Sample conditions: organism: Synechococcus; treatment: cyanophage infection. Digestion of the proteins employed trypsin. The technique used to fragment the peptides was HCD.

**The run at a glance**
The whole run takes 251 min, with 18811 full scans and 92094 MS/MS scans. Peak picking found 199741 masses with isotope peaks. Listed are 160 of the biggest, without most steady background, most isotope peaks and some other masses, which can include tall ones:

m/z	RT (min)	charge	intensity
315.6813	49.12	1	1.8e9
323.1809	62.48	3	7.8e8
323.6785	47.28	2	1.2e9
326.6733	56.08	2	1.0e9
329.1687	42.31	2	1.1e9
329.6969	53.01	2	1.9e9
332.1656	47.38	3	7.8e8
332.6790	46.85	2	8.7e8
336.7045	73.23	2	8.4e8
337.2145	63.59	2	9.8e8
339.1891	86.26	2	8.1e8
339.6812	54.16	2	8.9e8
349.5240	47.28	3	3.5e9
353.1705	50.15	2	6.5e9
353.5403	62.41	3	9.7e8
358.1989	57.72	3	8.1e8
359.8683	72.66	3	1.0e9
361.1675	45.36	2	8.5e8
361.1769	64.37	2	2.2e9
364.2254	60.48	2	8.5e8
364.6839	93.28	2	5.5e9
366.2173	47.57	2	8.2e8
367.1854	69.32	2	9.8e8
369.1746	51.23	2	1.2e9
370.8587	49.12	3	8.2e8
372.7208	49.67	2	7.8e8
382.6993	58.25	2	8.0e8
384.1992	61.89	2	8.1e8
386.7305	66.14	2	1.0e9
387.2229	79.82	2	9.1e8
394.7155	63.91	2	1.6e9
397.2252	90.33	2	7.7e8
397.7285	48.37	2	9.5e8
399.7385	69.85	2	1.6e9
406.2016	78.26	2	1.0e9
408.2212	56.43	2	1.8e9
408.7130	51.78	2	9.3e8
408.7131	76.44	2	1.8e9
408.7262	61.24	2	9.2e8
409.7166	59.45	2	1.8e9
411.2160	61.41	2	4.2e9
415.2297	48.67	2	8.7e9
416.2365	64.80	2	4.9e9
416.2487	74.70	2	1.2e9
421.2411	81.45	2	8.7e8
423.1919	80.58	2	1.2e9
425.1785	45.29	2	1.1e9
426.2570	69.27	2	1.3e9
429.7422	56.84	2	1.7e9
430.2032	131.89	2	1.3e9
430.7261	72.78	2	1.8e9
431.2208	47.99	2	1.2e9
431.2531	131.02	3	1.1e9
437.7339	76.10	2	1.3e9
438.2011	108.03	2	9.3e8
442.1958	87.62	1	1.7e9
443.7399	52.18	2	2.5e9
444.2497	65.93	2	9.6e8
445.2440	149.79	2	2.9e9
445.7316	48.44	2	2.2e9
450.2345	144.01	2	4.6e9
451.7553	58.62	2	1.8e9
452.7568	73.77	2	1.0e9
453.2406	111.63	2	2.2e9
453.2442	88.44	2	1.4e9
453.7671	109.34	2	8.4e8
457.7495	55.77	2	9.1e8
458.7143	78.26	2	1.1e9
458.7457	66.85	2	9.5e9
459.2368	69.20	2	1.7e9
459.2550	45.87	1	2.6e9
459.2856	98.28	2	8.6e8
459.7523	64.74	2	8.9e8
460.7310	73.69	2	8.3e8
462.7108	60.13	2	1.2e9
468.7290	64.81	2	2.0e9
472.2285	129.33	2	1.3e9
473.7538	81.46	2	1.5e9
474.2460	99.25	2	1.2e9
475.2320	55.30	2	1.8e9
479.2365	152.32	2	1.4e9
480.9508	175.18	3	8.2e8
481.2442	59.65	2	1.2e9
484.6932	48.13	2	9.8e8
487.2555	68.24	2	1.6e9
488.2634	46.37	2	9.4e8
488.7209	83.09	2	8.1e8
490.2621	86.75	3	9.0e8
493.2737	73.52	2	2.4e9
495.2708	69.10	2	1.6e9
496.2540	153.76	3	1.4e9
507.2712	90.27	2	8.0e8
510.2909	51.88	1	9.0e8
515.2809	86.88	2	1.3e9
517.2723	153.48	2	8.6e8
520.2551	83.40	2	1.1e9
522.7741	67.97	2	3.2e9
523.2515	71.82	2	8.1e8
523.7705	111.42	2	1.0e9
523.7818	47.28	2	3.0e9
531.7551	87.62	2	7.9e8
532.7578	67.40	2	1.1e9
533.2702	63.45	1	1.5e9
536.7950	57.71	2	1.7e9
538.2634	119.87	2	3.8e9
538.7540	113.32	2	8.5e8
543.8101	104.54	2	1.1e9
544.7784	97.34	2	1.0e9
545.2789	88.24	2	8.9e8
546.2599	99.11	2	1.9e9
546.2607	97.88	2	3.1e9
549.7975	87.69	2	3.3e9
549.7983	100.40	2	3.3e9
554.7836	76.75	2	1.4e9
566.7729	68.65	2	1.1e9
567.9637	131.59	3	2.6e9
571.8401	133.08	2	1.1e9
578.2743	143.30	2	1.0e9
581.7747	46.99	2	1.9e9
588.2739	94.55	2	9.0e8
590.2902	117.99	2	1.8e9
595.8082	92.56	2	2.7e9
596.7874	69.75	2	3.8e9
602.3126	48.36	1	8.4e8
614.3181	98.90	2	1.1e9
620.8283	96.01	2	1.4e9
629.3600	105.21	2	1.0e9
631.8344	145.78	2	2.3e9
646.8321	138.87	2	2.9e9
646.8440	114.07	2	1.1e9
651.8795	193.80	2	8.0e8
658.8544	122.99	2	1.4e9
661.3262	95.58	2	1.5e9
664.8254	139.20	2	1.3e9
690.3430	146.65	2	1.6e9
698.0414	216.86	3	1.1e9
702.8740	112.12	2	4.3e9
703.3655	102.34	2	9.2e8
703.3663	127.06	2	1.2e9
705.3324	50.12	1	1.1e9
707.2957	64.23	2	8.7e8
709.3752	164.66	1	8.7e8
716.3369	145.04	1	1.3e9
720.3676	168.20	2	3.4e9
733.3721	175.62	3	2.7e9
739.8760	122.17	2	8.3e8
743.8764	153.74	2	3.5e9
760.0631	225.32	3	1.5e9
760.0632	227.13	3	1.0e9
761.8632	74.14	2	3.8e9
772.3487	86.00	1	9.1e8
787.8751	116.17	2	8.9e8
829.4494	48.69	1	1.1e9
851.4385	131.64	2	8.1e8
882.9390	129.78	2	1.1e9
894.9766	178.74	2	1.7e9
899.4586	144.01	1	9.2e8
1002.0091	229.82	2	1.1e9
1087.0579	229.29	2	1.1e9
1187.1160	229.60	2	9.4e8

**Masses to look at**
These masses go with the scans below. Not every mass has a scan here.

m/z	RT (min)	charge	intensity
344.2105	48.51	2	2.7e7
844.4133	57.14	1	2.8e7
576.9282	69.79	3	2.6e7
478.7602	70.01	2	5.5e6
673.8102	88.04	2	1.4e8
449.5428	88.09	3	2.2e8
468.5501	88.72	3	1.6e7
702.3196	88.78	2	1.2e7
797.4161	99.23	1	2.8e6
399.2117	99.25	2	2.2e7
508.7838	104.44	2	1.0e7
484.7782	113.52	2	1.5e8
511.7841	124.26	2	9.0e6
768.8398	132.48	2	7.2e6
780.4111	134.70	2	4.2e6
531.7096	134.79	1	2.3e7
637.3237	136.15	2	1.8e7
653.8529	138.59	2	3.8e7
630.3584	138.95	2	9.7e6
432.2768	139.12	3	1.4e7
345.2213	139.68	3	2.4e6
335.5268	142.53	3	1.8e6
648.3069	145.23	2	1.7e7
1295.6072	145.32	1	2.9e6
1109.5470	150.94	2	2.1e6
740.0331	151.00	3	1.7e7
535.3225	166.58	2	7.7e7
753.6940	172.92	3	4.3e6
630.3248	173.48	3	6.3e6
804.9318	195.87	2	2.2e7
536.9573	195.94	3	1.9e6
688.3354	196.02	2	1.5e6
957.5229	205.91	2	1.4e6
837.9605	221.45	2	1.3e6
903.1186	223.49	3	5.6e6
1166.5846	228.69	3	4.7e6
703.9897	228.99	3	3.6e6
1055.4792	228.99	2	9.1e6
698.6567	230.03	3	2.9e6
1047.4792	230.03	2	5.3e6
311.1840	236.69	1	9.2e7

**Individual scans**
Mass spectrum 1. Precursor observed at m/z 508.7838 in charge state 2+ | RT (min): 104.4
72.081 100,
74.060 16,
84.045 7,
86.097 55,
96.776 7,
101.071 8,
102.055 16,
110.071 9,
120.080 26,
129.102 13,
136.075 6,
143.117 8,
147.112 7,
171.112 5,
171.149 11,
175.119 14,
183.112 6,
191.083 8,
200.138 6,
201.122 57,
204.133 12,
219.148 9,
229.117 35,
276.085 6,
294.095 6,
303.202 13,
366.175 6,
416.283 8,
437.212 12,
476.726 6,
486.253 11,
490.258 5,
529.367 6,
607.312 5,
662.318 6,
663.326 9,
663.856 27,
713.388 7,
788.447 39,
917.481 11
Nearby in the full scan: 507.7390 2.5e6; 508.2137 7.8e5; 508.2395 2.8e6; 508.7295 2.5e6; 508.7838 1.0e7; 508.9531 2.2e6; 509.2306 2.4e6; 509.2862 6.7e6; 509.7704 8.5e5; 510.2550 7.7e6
Candidate: VESGDILVGK
Estimated probability: 0.99
Alternative assignments: none
Labelled peaks:
147.112 y1
204.133 y2
303.202 y3
416.283 y4
529.367 y5
788.447 y8
917.481 y9
229.117 b2
129.102 y1-H2O
201.122 a2
72.081 immonium V
84.045 immonium E-H2O
86.097 immonium L/I
102.055 immonium E

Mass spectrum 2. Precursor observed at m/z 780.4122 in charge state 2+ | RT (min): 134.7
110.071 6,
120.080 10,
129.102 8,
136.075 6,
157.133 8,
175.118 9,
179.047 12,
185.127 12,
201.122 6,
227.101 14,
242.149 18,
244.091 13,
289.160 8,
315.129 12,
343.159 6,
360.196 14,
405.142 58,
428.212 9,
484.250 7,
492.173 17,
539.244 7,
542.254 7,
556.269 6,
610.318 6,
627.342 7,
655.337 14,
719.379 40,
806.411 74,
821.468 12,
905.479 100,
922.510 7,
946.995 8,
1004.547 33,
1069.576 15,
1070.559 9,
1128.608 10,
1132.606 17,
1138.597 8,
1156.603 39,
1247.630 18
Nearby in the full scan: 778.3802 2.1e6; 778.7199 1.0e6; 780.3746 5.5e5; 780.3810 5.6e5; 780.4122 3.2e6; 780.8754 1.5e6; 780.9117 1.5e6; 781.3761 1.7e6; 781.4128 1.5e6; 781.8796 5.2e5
Candidate: LAGADQVVSPYVAGGR
Estimated probability: 0.99
Alternative assignments: none
Labelled peaks:
175.118 y1
289.160 y3
360.196 y4
719.379 y7
806.411 y8
905.479 y9
1004.547 y10
1132.606 y11
1247.630 y12
185.127 b2
242.149 b3
428.212 b5
556.269 b6
655.337 b7
539.244 b6-NH3
157.133 a2
627.342 a7
244.091 internal DQ
315.129 internal ADQ
343.159 internal DQV
136.075 immonium Y

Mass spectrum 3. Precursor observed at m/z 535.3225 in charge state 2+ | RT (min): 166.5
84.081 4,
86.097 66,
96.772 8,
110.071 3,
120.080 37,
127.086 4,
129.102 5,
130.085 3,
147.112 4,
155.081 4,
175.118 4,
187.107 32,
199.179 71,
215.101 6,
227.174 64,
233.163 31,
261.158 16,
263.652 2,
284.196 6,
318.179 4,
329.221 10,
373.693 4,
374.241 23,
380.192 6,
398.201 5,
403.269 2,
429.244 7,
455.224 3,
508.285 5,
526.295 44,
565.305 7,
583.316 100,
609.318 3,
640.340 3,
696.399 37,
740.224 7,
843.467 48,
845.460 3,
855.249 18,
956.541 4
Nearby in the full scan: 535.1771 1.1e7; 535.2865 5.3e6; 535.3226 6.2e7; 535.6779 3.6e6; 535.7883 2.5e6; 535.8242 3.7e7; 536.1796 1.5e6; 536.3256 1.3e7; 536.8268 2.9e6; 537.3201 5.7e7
Candidate: LLFLGPPGAGK
Estimated probability: 0.80
Alternative assignments: LLFIGPPGAGK (0.10); LIFLGPPGAGK (0.10)
Mass alone cannot separate the I and L versions.
Labelled peaks (top candidate):
147.112 y1
429.244 y5
526.295 y6
263.652 y6++
583.316 y7
696.399 y8
843.467 y9
956.541 y10
227.174 b2
374.241 b3
129.102 y1-H2O
130.085 y1-NH3
187.107 y2-NH3
199.179 a2
127.086 internal GP-CO
155.081 internal GP
233.163 internal LF-CO
261.158 internal LF
318.179 internal FLG
380.192 internal PPGAG
84.081 immonium K-NH3
86.097 immonium L/I
120.080 immonium F

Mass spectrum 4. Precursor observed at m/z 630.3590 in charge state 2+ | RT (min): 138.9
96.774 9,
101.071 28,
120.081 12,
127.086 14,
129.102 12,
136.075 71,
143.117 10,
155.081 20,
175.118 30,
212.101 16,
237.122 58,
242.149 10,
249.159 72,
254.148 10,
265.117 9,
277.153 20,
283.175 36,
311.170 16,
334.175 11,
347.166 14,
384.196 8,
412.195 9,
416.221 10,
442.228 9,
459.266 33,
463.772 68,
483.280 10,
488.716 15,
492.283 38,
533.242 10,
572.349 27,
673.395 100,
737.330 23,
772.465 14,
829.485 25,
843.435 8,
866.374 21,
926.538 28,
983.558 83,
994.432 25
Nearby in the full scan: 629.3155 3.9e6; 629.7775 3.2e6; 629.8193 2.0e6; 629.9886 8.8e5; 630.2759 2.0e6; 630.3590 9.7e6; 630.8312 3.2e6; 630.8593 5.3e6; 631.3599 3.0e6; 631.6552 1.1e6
Candidate: LYGPGVTLGVQR
Estimated probability: 0.99
Alternative assignments: none
Labelled peaks:
175.118 y1
459.266 y4
572.349 y5
673.395 y6
772.465 y7
829.485 y8
926.538 y9
463.772 y9++
983.558 y10
492.283 y10++
277.153 b2
334.175 b3
483.280 y10-H2O++
249.159 a2
127.086 internal GP-CO
155.081 internal GP
212.101 internal GPG
254.148 internal PGV
311.170 internal GPGV
101.071 immonium Q
136.075 immonium Y

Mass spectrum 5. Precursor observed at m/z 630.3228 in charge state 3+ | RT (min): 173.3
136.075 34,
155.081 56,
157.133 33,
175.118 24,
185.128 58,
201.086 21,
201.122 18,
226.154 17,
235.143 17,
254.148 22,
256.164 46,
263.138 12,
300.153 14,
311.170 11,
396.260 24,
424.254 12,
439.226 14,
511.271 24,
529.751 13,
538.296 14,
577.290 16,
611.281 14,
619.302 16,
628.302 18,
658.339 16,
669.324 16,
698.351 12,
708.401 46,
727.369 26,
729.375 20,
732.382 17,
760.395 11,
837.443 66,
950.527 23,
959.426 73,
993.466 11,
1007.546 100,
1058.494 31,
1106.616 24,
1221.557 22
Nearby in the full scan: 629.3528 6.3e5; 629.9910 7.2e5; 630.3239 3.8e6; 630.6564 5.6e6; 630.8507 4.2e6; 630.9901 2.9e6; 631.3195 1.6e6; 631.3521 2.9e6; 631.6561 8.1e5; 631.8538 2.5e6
Candidate: LAALAEVYVN[+0.9840]DAFGAAHR
Estimated probability: 0.95
Alternative assignments: none
Labelled peaks:
175.118 y1
511.271 y5
658.339 y6
729.375 y7
959.426 y9
1058.494 y10
529.751 y10++
1221.557 y11
611.281 y11++
185.128 b2
256.164 b3
157.133 a2
300.153 internal AEV
136.075 immonium Y

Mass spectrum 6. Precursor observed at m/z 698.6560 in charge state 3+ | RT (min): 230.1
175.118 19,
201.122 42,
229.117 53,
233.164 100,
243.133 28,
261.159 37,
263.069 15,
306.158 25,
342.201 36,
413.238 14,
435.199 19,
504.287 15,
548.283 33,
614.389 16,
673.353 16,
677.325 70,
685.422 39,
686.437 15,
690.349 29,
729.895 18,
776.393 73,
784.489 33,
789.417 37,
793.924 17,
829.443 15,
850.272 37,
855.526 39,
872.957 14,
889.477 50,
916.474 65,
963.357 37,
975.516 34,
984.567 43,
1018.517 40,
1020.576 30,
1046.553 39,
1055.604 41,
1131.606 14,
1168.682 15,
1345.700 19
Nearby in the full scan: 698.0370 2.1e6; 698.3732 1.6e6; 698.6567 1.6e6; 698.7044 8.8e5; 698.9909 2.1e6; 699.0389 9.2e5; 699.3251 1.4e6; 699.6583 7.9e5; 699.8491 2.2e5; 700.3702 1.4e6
Candidate: DM[+15.9949]VDDEEILELVELEMR
Estimated probability: 0.99
Alternative assignments: none
Labelled peaks:
175.118 y1
306.158 y2
435.199 y3
548.283 y4
677.325 y5
776.393 y6
889.477 y7
1018.517 y8
1131.606 y9
263.069 b2
850.272 b7
963.357 b8
342.201 internal ELV

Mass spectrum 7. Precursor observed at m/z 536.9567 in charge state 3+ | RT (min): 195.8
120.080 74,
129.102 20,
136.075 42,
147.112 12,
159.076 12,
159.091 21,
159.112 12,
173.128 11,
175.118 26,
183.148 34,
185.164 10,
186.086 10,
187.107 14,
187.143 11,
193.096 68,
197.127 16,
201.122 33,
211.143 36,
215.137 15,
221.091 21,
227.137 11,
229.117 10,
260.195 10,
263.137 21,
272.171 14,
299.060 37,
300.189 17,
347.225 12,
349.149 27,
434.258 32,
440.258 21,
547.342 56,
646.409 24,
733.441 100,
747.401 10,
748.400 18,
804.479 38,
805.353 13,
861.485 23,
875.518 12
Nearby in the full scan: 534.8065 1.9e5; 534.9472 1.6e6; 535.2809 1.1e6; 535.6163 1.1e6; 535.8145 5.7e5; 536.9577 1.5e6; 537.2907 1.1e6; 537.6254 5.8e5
Candidate: GYQLSANAASVLSSLK
Estimated probability: 0.99
Alternative assignments: none
Labelled peaks:
147.112 y1
260.195 y2
347.225 y3
434.258 y4
547.342 y5
646.409 y6
733.441 y7
804.479 y8
875.518 y9
221.091 b2
349.149 b3
129.102 y1-H2O
193.096 a2
159.076 internal SA
159.112 internal SV-CO
173.128 internal LS-CO
186.086 internal AN
187.107 internal SV
201.122 internal LS
300.189 internal SVL
136.075 immonium Y

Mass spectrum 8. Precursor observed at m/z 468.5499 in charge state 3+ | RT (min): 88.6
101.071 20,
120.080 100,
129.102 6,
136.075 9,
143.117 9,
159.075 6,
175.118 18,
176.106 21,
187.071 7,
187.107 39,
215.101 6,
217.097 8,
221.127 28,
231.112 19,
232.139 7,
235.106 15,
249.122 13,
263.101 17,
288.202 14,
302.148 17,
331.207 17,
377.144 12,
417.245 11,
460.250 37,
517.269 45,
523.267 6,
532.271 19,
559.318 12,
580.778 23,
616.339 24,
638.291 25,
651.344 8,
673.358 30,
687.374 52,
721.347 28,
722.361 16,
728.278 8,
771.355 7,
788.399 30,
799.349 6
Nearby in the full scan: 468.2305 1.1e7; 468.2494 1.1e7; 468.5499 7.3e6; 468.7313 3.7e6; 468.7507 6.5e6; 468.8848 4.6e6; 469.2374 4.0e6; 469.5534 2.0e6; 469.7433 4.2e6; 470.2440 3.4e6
Candidate: [+57.0215]-ADDREEVDELR
Estimated probability: 0.85
Alternative assignments: none
Labelled peaks:
175.118 y1
288.202 y2
417.245 y3
532.271 y4
523.267 y8++
580.778 y9++
638.291 y10++
101.071 a1

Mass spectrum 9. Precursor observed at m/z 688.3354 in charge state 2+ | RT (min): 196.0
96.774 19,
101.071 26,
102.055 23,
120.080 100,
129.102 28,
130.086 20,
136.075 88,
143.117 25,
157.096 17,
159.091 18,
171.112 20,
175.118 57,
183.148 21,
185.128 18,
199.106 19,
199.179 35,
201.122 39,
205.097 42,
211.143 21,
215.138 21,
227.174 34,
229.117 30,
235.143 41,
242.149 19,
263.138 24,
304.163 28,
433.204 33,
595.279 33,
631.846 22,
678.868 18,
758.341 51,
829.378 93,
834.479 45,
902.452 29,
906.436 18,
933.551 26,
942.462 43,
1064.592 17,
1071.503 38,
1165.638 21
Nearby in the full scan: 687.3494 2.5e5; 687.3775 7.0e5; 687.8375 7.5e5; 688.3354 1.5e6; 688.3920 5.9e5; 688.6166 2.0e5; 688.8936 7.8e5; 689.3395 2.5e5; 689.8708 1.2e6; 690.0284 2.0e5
Candidate: FGVEIAYSFEGR at M+1
Estimated probability: 0.99
Alternative assignments: none
Labelled peaks:
175.118 y1
595.279 y5
758.341 y6
829.378 y7
942.462 y8
1071.503 y9
205.097 b2
304.163 b3
433.204 b4
129.102 internal GV-CO
157.096 internal GV
185.128 internal IA
201.122 internal VE-CO
229.117 internal VE
102.055 immonium E
120.080 immonium F
136.075 immonium Y

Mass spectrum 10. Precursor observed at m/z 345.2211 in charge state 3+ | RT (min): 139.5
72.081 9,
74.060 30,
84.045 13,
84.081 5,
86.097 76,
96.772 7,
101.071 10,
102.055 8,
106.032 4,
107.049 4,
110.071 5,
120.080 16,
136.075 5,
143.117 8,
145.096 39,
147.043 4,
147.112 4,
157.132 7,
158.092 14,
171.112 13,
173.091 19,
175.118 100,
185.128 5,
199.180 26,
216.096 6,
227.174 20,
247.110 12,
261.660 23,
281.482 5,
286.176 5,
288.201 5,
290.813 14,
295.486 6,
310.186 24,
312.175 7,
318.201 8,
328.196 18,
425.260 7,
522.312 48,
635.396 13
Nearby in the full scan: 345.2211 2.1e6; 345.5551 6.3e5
Candidate: TALLLPLHR
Estimated probability: 0.99
Alternative assignments: none
Labelled peaks:
175.118 y1
312.175 y2
425.260 y3
522.312 y4
261.660 y4++
635.396 y5
318.201 y5++
173.091 b2
286.176 b3
158.092 y1-NH3
74.060 a1
145.096 a2
157.132 internal AL-CO
185.128 internal AL
199.180 internal LL-CO
227.174 internal LL
86.097 immonium L/I
110.071 immonium H

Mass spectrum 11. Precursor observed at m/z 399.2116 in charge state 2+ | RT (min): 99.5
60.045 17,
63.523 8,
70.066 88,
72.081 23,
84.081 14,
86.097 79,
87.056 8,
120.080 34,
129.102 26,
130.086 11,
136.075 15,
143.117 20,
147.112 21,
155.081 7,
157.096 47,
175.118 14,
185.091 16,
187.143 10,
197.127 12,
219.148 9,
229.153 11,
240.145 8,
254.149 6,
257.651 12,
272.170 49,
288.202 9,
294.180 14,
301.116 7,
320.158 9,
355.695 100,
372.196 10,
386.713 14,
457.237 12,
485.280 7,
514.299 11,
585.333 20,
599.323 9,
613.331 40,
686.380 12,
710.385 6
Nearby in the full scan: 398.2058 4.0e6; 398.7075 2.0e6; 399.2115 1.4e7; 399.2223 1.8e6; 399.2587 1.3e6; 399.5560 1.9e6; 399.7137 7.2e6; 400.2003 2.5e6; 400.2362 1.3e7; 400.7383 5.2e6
Candidate: SPGVYFK
Estimated probability: 0.98
Alternative assignments: none
Labelled peaks:
147.112 y1
294.180 y2
457.237 y3
613.331 y5
710.385 y6
355.695 y6++
185.091 b2
129.102 y1-H2O
130.086 y1-NH3
60.045 a1
157.096 a2
155.081 internal PG
254.149 internal PGV
320.158 internal GVY
70.066 immonium P
72.081 immonium V
84.081 immonium K-NH3
120.080 immonium F
136.075 immonium Y

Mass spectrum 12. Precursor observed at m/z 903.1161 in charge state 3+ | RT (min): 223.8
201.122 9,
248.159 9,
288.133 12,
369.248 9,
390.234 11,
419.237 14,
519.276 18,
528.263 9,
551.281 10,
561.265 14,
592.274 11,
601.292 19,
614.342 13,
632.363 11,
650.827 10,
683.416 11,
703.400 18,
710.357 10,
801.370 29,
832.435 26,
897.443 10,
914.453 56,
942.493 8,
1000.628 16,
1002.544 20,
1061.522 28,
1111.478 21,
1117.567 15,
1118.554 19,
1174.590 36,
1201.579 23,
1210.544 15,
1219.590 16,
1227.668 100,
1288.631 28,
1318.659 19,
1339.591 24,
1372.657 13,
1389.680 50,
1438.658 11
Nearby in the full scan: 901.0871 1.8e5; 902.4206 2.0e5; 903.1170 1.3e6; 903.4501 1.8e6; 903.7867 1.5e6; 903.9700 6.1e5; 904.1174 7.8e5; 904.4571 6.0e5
Candidate: KQTGGDDVLFGTVTNGDVAEAIEAATK
Estimated probability: 0.99
Alternative assignments: none
Labelled peaks:
248.159 y2
390.234 y4
519.276 y5
632.363 y6
703.400 y7
832.435 y8
1002.544 y10
1117.567 y11
1174.590 y12
1288.631 y13
1389.680 y14
897.443 y18++
801.370 b8
914.453 b9
1061.522 b10
1219.590 b12
1318.659 b13
710.357 b14++
614.342 y6-H2O
1372.657 y14-NH3
1201.579 b12-H2O
601.292 b12-H2O++
650.827 b13-H2O++
201.122 internal TV

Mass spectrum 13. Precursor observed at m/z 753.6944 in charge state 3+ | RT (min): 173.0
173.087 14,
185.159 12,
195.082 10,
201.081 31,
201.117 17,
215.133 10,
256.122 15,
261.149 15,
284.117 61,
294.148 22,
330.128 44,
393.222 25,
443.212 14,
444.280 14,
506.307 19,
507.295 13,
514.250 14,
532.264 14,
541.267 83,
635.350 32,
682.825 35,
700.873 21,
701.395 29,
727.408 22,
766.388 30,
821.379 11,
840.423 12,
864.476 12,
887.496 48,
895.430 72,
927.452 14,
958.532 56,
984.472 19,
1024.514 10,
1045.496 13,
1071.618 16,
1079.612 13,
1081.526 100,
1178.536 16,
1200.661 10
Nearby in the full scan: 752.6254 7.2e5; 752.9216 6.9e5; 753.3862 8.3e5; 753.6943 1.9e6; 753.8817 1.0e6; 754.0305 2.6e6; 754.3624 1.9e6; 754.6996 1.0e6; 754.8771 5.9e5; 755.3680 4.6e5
Candidate: GHVVIEMEPGEPGSGFEFVNK
Estimated probability: 0.99
Alternative assignments: none
Labelled peaks:
507.295 y4
840.423 y7
927.452 y8
984.472 y9
1081.526 y10
541.267 y10++
682.825 y13++
393.222 b4
506.307 b5
635.350 b6
766.388 b7
895.430 b8
1178.536 b11
532.264 y10-H2O++

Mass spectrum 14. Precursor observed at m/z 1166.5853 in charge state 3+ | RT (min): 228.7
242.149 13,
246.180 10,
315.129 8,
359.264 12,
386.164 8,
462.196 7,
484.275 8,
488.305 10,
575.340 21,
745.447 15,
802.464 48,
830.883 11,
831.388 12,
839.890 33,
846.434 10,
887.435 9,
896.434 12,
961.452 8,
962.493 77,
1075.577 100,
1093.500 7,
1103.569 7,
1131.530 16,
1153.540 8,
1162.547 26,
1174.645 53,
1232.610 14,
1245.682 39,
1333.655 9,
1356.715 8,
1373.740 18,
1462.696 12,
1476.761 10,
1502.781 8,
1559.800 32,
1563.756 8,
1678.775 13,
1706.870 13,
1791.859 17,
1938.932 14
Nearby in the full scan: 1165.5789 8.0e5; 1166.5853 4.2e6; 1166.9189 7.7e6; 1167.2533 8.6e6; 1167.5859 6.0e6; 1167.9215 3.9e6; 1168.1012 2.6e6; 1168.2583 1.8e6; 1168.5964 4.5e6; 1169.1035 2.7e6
Candidate: AGILETNFKEETETDLFGEQAVLC[+57.0215]GGLSELVK
Estimated probability: 0.99
Alternative assignments: none
Labelled peaks:
246.180 y2
359.264 y3
488.305 y4
575.340 y5
745.447 y7
802.464 y8
962.493 y9
1075.577 y10
1174.645 y11
1245.682 y12
1373.740 y13
1502.781 y14
1559.800 y15
1706.870 y16
242.149 b3
484.275 b5
846.434 b8
1103.569 b10
1232.610 b11
1333.655 b12
1462.696 b13
1563.756 b14
1678.775 b15
839.890 b15++
1791.859 b16
896.434 b16++
1938.932 b17
1162.547 b21++
1356.715 y13-NH3
830.883 b15-H2O++
887.435 b16-H2O++
961.452 b17-NH3++
1153.540 b21-H2O++
315.129 internal GEQ
386.164 internal GEQA
462.196 internal FGEQ
831.388 b15-H2O++ isotope

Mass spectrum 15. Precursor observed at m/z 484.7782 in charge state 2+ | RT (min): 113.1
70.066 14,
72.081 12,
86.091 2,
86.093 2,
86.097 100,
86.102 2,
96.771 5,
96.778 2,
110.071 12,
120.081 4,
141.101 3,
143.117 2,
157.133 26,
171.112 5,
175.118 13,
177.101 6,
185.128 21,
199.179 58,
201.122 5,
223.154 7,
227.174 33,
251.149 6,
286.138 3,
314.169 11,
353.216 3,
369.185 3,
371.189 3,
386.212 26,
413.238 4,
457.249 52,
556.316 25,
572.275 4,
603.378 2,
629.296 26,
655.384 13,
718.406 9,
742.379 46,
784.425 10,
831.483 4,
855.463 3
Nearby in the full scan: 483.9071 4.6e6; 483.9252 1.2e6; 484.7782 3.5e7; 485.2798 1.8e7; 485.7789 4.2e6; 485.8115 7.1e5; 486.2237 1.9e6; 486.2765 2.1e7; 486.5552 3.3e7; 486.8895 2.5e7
Candidate: LLLGDPNAR
Estimated probability: 0.99
Alternative assignments: none
Labelled peaks:
175.118 y1
457.249 y4
572.275 y5
629.296 y6
742.379 y7
855.463 y8
227.174 b2
199.179 a2
143.117 internal LG-CO
171.112 internal LG
286.138 internal LGD
70.066 immonium P
86.097 immonium L/I

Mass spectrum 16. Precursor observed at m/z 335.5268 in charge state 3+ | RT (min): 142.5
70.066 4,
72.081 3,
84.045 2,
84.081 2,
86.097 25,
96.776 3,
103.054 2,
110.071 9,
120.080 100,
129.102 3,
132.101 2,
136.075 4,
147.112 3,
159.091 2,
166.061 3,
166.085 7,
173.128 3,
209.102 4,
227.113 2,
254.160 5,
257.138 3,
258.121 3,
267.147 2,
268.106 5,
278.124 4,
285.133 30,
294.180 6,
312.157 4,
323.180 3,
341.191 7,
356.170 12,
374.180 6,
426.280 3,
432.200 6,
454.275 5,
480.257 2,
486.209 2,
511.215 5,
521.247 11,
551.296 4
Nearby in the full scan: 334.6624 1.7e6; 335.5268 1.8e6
Candidate: RPSLAWFK
Estimated probability: 0.90
Alternative assignments: none
Labelled peaks:
147.112 y1
294.180 y2
480.257 y3
551.296 y4
254.160 b2
341.191 b3
454.275 b4
129.102 y1-H2O
323.180 b3-H2O
426.280 a4
258.121 internal AW
70.066 immonium P
84.081 immonium K-NH3
86.097 immonium L/I
120.080 immonium F
159.091 immonium W

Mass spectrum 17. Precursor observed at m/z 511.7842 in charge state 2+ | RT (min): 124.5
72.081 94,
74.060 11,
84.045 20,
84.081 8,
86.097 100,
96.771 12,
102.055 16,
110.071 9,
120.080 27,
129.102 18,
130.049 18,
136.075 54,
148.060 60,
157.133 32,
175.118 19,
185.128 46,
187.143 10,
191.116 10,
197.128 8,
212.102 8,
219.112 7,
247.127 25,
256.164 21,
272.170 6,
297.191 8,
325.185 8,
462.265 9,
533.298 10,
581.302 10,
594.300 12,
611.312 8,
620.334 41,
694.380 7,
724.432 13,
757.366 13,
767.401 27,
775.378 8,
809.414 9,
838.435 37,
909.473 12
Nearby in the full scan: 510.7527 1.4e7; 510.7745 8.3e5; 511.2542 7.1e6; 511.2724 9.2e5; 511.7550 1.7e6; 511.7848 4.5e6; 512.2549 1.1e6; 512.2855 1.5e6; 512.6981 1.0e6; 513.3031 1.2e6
Candidate: LAAFSASISR
Estimated probability: 0.99
Alternative assignments: none
Labelled peaks:
175.118 y1
462.265 y4
533.298 y5
620.334 y6
767.401 y7
838.435 y8
909.473 y9
185.128 b2
256.164 b3
157.133 a2
191.116 internal AF-CO
219.112 internal AF
86.097 immonium L/I
120.080 immonium F

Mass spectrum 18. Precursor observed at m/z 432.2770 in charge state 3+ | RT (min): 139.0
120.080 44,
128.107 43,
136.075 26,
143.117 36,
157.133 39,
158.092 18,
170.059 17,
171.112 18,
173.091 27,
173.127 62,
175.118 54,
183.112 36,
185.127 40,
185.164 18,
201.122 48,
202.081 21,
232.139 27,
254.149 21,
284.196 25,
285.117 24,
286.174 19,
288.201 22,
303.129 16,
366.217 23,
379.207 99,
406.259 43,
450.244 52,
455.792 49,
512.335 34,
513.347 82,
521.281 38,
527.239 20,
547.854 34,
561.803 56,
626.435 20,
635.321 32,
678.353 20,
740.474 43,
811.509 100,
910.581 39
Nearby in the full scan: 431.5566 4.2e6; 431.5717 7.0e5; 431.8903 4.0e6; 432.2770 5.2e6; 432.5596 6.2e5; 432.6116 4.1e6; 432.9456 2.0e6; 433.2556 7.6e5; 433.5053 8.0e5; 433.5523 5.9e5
Candidate: VTALVANLPIKR
Estimated probability: 0.99
Alternative assignments: none
Labelled peaks:
175.118 y1
513.347 y4
626.435 y5
740.474 y6
811.509 y7
406.259 y7++
910.581 y8
455.792 y8++
512.335 y9++
547.854 y10++
201.122 b2
158.092 y1-NH3
183.112 b2-H2O
254.149 b3-H2O
173.127 a2
143.117 internal VA-CO
157.133 internal AL-CO
171.112 internal VA
173.091 internal TA
185.127 internal AL
284.196 internal ALV
286.174 internal TAL

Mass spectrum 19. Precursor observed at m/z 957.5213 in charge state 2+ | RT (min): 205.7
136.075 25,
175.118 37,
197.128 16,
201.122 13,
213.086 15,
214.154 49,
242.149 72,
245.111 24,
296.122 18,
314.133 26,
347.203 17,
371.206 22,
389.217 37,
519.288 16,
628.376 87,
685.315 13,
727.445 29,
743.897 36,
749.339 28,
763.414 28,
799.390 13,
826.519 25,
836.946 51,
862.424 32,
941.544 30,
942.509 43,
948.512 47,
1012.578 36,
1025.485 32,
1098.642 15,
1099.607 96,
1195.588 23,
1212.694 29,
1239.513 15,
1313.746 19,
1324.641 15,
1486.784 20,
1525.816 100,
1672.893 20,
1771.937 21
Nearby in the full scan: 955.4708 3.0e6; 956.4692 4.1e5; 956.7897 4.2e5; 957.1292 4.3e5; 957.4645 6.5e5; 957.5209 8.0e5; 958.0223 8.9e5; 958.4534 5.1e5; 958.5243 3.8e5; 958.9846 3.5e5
Candidate: QIFPDTLSADVVPALTAR
Estimated probability: 0.99
Alternative assignments: none
Labelled peaks:
175.118 y1
347.203 y3
628.376 y6
727.445 y7
826.519 y8
941.544 y9
1012.578 y10
1099.607 y11
1212.694 y12
1313.746 y13
1525.816 y15
763.414 y15++
1672.893 y16
836.946 y16++
242.149 b2
389.217 b3
371.206 b3-H2O
685.315 b6-NH3
214.154 a2
948.512 prec-H2O++
197.128 internal VP
201.122 internal LS
213.086 internal PD
296.122 internal PDT-H2O
314.133 internal PDT

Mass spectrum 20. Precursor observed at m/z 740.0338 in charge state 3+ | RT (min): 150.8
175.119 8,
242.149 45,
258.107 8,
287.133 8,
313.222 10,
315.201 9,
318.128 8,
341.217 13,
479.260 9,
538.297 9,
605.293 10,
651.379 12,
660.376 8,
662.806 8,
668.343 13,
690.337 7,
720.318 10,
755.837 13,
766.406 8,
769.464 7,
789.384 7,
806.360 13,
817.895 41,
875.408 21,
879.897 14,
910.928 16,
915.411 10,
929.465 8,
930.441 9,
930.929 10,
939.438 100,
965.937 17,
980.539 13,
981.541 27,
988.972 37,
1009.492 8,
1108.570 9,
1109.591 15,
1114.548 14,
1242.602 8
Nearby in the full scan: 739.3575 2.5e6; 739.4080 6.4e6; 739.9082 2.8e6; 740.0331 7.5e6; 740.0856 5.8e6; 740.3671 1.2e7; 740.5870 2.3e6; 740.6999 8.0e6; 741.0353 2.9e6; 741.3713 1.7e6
Candidate: AGIVGADGPTHQGQYDISYLR
Estimated probability: 0.99
Alternative assignments: none
Labelled peaks:
175.119 y1
538.297 y4
651.379 y5
766.406 y6
929.465 y7
1114.548 y9
1242.602 y10
690.337 y11++
789.384 y13++
817.895 y14++
875.408 y15++
910.928 y16++
939.438 y17++
988.972 y18++
242.149 b3
341.217 b4
965.937 b19++
930.441 y17-H2O++
930.929 y17-NH3++
313.222 a4

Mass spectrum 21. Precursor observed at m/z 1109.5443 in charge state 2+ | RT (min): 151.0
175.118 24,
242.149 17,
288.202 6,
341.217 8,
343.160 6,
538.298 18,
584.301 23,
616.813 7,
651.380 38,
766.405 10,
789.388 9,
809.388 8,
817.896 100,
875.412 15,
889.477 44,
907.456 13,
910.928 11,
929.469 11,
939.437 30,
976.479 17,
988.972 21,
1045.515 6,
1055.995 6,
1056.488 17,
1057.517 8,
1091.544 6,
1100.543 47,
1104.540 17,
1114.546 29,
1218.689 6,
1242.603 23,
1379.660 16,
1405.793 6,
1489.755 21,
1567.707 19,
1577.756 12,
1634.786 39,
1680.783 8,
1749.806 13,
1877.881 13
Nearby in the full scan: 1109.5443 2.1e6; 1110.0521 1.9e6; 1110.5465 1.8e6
The same neutral mass as scan 20, at another charge and at about the same time. Recurring here: that scan's y9, y10, y13++, y14++, y15++, y16++, y17++ and y18++.
Candidate: AGIVGADGPTHQGQYDISYLR
Estimated probability: 0.99
Alternative assignments: none
Labelled peaks:
175.118 y1
288.202 y2
538.298 y4
651.380 y5
766.405 y6
929.469 y7
1057.517 y8
1114.546 y9
1242.603 y10
1379.660 y11
1577.756 y13
789.388 y13++
1634.786 y14
817.896 y14++
1749.806 y15
875.412 y15++
910.928 y16++
1877.881 y17
939.437 y17++
988.972 y18++
1045.515 y19++
242.149 b3
341.217 b4
584.301 b7
976.479 b11
1104.540 b12
1567.707 b16
1680.783 b17
809.388 y14-NH3++
1100.543 prec-H2O++
343.160 internal VGAD

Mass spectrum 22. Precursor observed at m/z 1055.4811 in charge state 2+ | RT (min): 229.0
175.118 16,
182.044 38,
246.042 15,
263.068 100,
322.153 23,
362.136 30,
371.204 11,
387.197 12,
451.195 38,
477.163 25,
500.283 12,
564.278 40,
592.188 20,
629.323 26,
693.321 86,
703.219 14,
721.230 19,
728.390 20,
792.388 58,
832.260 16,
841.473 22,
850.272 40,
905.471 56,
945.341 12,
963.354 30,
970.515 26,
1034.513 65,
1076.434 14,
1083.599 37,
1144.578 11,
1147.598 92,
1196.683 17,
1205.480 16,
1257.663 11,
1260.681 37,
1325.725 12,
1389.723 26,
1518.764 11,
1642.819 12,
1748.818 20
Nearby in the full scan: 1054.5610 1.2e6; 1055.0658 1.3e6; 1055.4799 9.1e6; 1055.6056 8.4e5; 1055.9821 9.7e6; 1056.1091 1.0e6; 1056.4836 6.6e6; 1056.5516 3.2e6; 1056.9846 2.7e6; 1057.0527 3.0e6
Relative to scan 6, this peptide measures about 16.00 Da heavier. Shared peaks include scan 6's b2, b7, b8 and y1. Shifted by that mass: that scan's y2 to 322.153, y3 to 451.195, y4 to 564.278, y5 to 693.321, y6 to 792.388.
Candidate: DM[+15.9949]VDDEEILELVELEM[+15.9949]R
Estimated probability: 0.99
Alternative assignments: none
Labelled peaks:
175.118 y1
322.153 y2
451.195 y3
564.278 y4
693.321 y5
792.388 y6
905.471 y7
1034.513 y8
1147.598 y9
1260.681 y10
1389.723 y11
1518.764 y12
1748.818 y14
263.068 b2
362.136 b3
477.163 b4
592.188 b5
721.230 b6
850.272 b7
963.354 b8
1076.434 b9
1205.480 b10
387.197 y3-CH4SO
500.283 y4-CH4SO
629.323 y5-CH4SO
728.390 y6-CH4SO
841.473 y7-CH4SO
970.515 y8-CH4SO
1083.599 y9-CH4SO
1196.683 y10-CH4SO
1325.725 y11-CH4SO
703.219 b6-H2O
832.260 b7-H2O
945.341 b8-H2O

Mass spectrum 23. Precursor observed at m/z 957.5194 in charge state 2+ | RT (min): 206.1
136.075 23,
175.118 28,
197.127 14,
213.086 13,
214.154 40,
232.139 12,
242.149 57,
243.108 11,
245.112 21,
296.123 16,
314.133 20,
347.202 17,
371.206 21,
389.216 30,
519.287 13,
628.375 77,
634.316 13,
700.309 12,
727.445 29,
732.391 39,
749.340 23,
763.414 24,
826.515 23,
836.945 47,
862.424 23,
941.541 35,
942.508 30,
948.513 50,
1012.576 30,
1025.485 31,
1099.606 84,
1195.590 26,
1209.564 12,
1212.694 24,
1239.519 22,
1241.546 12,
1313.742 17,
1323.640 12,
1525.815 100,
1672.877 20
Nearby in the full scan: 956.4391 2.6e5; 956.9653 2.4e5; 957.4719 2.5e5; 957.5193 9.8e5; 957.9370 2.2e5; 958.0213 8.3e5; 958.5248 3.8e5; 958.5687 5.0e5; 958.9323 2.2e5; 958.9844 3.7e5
Same precursor as scan 19 and at about the same time. Shared peaks include scan 19's y10, y11, y12, y13, y15, y15++, y16 and y16++.
Candidate: QIFPDTLSADVVPALTAR
Estimated probability: 0.99
Alternative assignments: none
Labelled peaks:
175.118 y1
347.202 y3
628.375 y6
727.445 y7
826.515 y8
941.541 y9
1012.576 y10
1099.606 y11
1212.694 y12
1313.742 y13
1525.815 y15
763.414 y15++
1672.877 y16
836.945 y16++
242.149 b2
389.216 b3
371.206 b3-H2O
214.154 a2
948.513 prec-H2O++
197.127 internal VP
213.086 internal PD
296.123 internal PDT-H2O
314.133 internal PDT

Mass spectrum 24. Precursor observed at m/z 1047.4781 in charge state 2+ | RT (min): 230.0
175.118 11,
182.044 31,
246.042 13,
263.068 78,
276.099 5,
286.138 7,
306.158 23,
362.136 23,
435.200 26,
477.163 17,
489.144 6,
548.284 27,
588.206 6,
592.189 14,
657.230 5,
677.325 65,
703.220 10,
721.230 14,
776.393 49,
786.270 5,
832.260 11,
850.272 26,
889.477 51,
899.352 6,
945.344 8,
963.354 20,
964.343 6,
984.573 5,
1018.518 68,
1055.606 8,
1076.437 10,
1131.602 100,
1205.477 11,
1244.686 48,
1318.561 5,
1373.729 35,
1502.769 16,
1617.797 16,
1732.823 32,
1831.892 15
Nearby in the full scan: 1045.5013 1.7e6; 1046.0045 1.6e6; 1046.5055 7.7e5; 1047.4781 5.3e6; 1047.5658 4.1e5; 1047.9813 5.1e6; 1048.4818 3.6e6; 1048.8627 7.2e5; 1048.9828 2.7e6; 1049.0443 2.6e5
The same neutral mass as scan 6, at another charge and at about the same time. Shared peaks include that scan's y2, y3, y4, y5, y6, y7, y8 and y9.
Candidate: DM[+15.9949]VDDEEILELVELEMR
Estimated probability: 0.99
Alternative assignments: none
Labelled peaks:
175.118 y1
306.158 y2
435.200 y3
548.284 y4
677.325 y5
776.393 y6
889.477 y7
1018.518 y8
1131.602 y9
1244.686 y10
1373.729 y11
1502.769 y12
1617.797 y13
1732.823 y14
1831.892 y15
263.068 b2
362.136 b3
477.163 b4
592.189 b5
721.230 b6
850.272 b7
963.354 b8
1076.437 b9
1205.477 b10
1318.561 b11
657.230 b6-CH4SO
703.220 b6-H2O
786.270 b7-CH4SO
832.260 b7-H2O
945.344 b8-H2O
489.144 internal DDEE

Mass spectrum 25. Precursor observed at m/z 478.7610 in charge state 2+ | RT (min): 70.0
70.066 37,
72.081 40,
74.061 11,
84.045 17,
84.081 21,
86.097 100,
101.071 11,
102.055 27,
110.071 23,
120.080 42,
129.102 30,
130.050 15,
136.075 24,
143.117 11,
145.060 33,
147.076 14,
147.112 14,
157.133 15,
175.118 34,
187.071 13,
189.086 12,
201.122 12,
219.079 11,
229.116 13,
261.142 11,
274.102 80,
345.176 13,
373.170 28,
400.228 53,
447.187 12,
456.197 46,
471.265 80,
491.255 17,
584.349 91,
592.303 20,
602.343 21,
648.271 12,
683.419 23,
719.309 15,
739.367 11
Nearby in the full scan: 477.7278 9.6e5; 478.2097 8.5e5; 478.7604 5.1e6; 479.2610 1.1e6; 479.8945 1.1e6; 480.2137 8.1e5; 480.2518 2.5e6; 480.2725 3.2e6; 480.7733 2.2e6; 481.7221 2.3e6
Candidate: [+42.0106]-TGTALAQPR
Estimated probability: 0.95
Alternative assignments: none
Labelled peaks:
175.118 y1
400.228 y3
471.265 y4
584.349 y5
373.170 b4
345.176 a4
70.066 immonium P
74.061 immonium T
84.045 immonium Q-NH3
86.097 immonium L/I
101.071 immonium Q

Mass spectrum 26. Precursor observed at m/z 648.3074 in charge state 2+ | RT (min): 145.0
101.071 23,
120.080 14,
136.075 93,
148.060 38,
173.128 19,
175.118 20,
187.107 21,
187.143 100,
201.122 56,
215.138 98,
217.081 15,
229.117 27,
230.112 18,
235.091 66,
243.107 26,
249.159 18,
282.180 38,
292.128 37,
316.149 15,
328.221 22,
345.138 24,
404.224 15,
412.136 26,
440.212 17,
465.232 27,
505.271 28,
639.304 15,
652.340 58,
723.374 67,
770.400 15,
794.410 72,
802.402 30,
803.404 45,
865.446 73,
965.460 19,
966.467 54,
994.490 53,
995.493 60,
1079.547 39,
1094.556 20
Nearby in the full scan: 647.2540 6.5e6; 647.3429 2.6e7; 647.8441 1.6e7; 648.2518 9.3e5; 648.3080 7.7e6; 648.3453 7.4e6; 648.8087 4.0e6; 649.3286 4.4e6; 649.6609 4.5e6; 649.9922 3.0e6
Candidate: NQAETLIYQSE
Estimated probability: 0.99
Alternative assignments: none
Labelled peaks:
148.060 y1
235.091 y2
243.107 b2
770.400 b7
217.081 y2-H2O
345.138 y3-H2O
328.221 internal TLI
101.071 immonium Q
136.075 immonium Y

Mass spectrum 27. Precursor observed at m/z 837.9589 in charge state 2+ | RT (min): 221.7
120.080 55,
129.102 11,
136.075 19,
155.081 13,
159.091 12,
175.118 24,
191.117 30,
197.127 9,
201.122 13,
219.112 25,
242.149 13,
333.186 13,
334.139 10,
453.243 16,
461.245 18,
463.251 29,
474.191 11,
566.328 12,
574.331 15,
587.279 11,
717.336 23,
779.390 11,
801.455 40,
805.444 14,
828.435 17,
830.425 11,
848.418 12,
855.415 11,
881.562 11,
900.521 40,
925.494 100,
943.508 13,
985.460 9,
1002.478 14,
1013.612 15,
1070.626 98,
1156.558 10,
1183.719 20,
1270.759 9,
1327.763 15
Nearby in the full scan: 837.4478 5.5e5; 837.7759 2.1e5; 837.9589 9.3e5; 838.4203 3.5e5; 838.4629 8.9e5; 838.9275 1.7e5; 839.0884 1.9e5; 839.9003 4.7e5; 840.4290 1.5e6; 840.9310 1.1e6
Candidate: AFEGSIGLVNLLQASR
Estimated probability: 0.99
Alternative assignments: none
Labelled peaks:
175.118 y1
333.186 y3
461.245 y4
574.331 y5
801.455 y7
900.521 y8
1013.612 y9
1070.626 y10
1183.719 y11
1270.759 y12
1327.763 y13
219.112 b2
474.191 b5-H2O
587.279 b6-H2O
191.117 a2
201.122 internal SI
242.149 internal LQ
334.139 internal FEG
120.080 immonium F

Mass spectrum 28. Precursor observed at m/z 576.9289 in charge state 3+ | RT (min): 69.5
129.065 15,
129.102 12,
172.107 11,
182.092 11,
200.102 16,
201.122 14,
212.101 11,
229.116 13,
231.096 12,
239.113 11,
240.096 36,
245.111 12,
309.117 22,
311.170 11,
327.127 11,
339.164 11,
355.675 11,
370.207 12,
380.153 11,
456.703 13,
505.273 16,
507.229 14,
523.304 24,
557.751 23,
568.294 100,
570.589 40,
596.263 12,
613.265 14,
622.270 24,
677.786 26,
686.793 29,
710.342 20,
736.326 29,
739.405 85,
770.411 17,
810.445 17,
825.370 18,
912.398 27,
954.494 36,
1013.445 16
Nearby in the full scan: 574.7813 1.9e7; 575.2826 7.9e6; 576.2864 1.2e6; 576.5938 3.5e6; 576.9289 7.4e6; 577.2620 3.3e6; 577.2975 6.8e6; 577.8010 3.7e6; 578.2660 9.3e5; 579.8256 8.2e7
Candidate: RELEATDSDYDREK at M+2
Estimated probability: 0.55
Alternative assignments: none
Labelled peaks:
710.342 y5
355.675 y5++
825.370 y6
912.398 y7
456.703 y7++
129.102 y1-H2O
570.589 prec-NH3+++

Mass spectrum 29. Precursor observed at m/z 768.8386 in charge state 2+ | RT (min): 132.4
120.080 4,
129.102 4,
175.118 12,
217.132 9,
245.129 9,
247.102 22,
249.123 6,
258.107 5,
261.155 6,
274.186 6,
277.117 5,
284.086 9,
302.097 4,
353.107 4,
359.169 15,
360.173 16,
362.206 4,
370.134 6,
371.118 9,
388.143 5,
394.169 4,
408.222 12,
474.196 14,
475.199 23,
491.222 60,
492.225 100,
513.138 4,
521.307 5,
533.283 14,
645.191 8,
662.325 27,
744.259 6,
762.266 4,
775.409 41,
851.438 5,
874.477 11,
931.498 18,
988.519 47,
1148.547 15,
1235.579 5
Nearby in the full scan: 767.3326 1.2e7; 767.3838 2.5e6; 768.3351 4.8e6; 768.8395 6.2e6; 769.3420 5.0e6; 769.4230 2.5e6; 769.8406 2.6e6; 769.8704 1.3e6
Candidate: EGDSC[+57.0215]GGVIEC[+57.0215]VVR
Estimated probability: 0.99
Alternative assignments: none
Labelled peaks:
175.118 y1
274.186 y2
533.283 y4
662.325 y5
775.409 y6
874.477 y7
931.498 y8
988.519 y9
1148.547 y10
1235.579 y11
302.097 b3
762.266 b8
284.086 b3-H2O
371.118 b4-H2O
645.191 b7-H2O
744.259 b8-H2O

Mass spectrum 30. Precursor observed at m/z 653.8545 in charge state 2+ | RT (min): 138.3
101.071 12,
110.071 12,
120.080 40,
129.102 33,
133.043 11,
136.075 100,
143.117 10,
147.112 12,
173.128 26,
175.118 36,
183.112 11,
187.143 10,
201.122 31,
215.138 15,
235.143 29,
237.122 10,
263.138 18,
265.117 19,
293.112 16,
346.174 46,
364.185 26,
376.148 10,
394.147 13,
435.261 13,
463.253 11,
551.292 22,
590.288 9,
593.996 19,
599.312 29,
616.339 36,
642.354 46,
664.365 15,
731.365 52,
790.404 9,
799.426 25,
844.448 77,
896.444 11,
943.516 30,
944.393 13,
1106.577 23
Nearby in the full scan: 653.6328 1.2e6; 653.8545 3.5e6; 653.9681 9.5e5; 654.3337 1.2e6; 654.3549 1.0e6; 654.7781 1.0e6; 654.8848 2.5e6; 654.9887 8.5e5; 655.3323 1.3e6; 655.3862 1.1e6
Candidate: VTYVIDGQ[+0.9840]GVVR
Estimated probability: 0.85
Alternative assignments: none
Labelled peaks:
175.118 y1
616.339 y6
731.365 y7
844.448 y8
943.516 y9
1106.577 y10
201.122 b2
364.185 b3
463.253 b4
599.312 y6-NH3
183.112 b2-H2O
346.174 b3-H2O
173.128 a2
435.261 a4
235.143 internal YV-CO
237.122 internal TY-CO
263.138 internal YV
265.117 internal TY
136.075 immonium Y

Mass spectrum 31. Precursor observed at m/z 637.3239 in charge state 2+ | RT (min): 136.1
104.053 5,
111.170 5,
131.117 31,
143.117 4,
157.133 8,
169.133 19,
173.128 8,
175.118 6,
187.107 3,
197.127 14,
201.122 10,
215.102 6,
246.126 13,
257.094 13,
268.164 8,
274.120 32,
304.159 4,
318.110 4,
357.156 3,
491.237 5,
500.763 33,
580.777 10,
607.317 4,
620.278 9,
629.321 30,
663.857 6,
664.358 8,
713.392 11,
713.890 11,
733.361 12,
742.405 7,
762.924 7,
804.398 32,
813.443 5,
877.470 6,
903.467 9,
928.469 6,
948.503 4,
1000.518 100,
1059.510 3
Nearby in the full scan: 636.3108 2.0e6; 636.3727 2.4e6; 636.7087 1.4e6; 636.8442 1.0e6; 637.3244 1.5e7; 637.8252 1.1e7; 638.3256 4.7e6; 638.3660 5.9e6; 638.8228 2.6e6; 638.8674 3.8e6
Candidate: IC[+57.0215]PVAIEQGMR
Estimated probability: 0.99
Alternative assignments: none
Labelled peaks:
175.118 y1
491.237 y4
620.278 y5
733.361 y6
804.398 y7
903.467 y8
1000.518 y9
500.763 y9++
580.777 y10++
274.120 b2
246.126 a2
169.133 internal PV-CO
197.127 internal PV
268.164 internal PVA
357.156 internal C[+57.0215]PV
104.053 immonium M

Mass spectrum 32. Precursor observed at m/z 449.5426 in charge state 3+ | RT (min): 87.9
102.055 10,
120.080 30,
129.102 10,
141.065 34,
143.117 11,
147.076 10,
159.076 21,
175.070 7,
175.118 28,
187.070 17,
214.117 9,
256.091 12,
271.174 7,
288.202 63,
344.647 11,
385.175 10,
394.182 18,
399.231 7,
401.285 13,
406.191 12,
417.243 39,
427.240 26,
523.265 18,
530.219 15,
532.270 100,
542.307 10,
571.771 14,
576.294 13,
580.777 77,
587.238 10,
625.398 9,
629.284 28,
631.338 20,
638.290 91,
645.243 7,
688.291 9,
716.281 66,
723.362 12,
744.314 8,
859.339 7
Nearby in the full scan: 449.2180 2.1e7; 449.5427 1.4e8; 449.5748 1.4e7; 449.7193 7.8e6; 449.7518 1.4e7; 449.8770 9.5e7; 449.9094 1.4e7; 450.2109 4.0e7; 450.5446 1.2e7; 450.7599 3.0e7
Relative to scan 8, this peptide measures about 57.02 Da lighter. Recurring here: that scan's y1, y2, y3, y4, y8++, y9++ and y10++.
Candidate: ADDREEVDELR
Estimated probability: 0.99
Alternative assignments: none
Labelled peaks:
175.118 y1
288.202 y2
417.243 y3
532.270 y4
631.338 y5
523.265 y8++
580.777 y9++
638.290 y10++
187.070 b2
587.238 b5
716.281 b6
271.174 y2-NH3
399.231 y3-H2O
571.771 y9-H2O++
629.284 y10-H2O++
159.076 a2
688.291 a6
530.219 internal DREE
102.055 immonium E

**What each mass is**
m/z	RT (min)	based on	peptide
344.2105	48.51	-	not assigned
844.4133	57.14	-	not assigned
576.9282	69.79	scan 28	RELEATDSDYDREK at M+2 (uncertain)
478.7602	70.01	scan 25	[+42.0106]-TGTALAQPR
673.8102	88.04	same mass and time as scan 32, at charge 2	ADDREEVDELR
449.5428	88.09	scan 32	ADDREEVDELR
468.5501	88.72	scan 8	[+57.0215]-ADDREEVDELR
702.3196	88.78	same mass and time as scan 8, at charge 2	[+57.0215]-ADDREEVDELR
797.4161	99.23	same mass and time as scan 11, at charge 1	SPGVYFK
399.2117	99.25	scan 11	SPGVYFK
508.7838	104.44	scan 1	VESGDILVGK
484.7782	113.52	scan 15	LLLGDPNAR
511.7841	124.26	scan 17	LAAFSASISR
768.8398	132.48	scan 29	EGDSC[+57.0215]GGVIEC[+57.0215]VVR
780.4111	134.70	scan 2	LAGADQVVSPYVAGGR
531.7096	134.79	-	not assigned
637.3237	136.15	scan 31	IC[+57.0215]PVAIEQGMR
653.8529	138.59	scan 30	VTYVIDGQ[+0.9840]GVVR
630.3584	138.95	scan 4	LYGPGVTLGVQR
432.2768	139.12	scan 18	VTALVANLPIKR
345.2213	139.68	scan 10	TALLLPLHR
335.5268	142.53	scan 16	RPSLAWFK
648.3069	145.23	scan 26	NQAETLIYQSE
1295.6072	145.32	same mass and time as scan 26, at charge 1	NQAETLIYQSE
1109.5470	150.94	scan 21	AGIVGADGPTHQGQYDISYLR
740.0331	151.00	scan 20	AGIVGADGPTHQGQYDISYLR
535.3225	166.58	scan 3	LLFLGPPGAGK (I or L uncertain)
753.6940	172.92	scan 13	GHVVIEMEPGEPGSGFEFVNK
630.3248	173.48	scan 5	LAALAEVYVN[+0.9840]DAFGAAHR
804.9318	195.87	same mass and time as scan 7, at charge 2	GYQLSANAASVLSSLK
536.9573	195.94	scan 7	GYQLSANAASVLSSLK
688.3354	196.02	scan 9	FGVEIAYSFEGR at M+1
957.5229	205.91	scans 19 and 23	QIFPDTLSADVVPALTAR
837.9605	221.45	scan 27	AFEGSIGLVNLLQASR
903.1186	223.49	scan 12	KQTGGDDVLFGTVTNGDVAEAIEAATK
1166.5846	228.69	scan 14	AGILETNFKEETETDLFGEQAVLC[+57.0215]GGLSELVK
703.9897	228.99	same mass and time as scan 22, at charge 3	DM[+15.9949]VDDEEILELVELEM[+15.9949]R
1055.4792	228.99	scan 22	DM[+15.9949]VDDEEILELVELEM[+15.9949]R
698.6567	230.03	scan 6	DM[+15.9949]VDDEEILELVELEMR
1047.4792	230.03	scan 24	DM[+15.9949]VDDEEILELVELEMR
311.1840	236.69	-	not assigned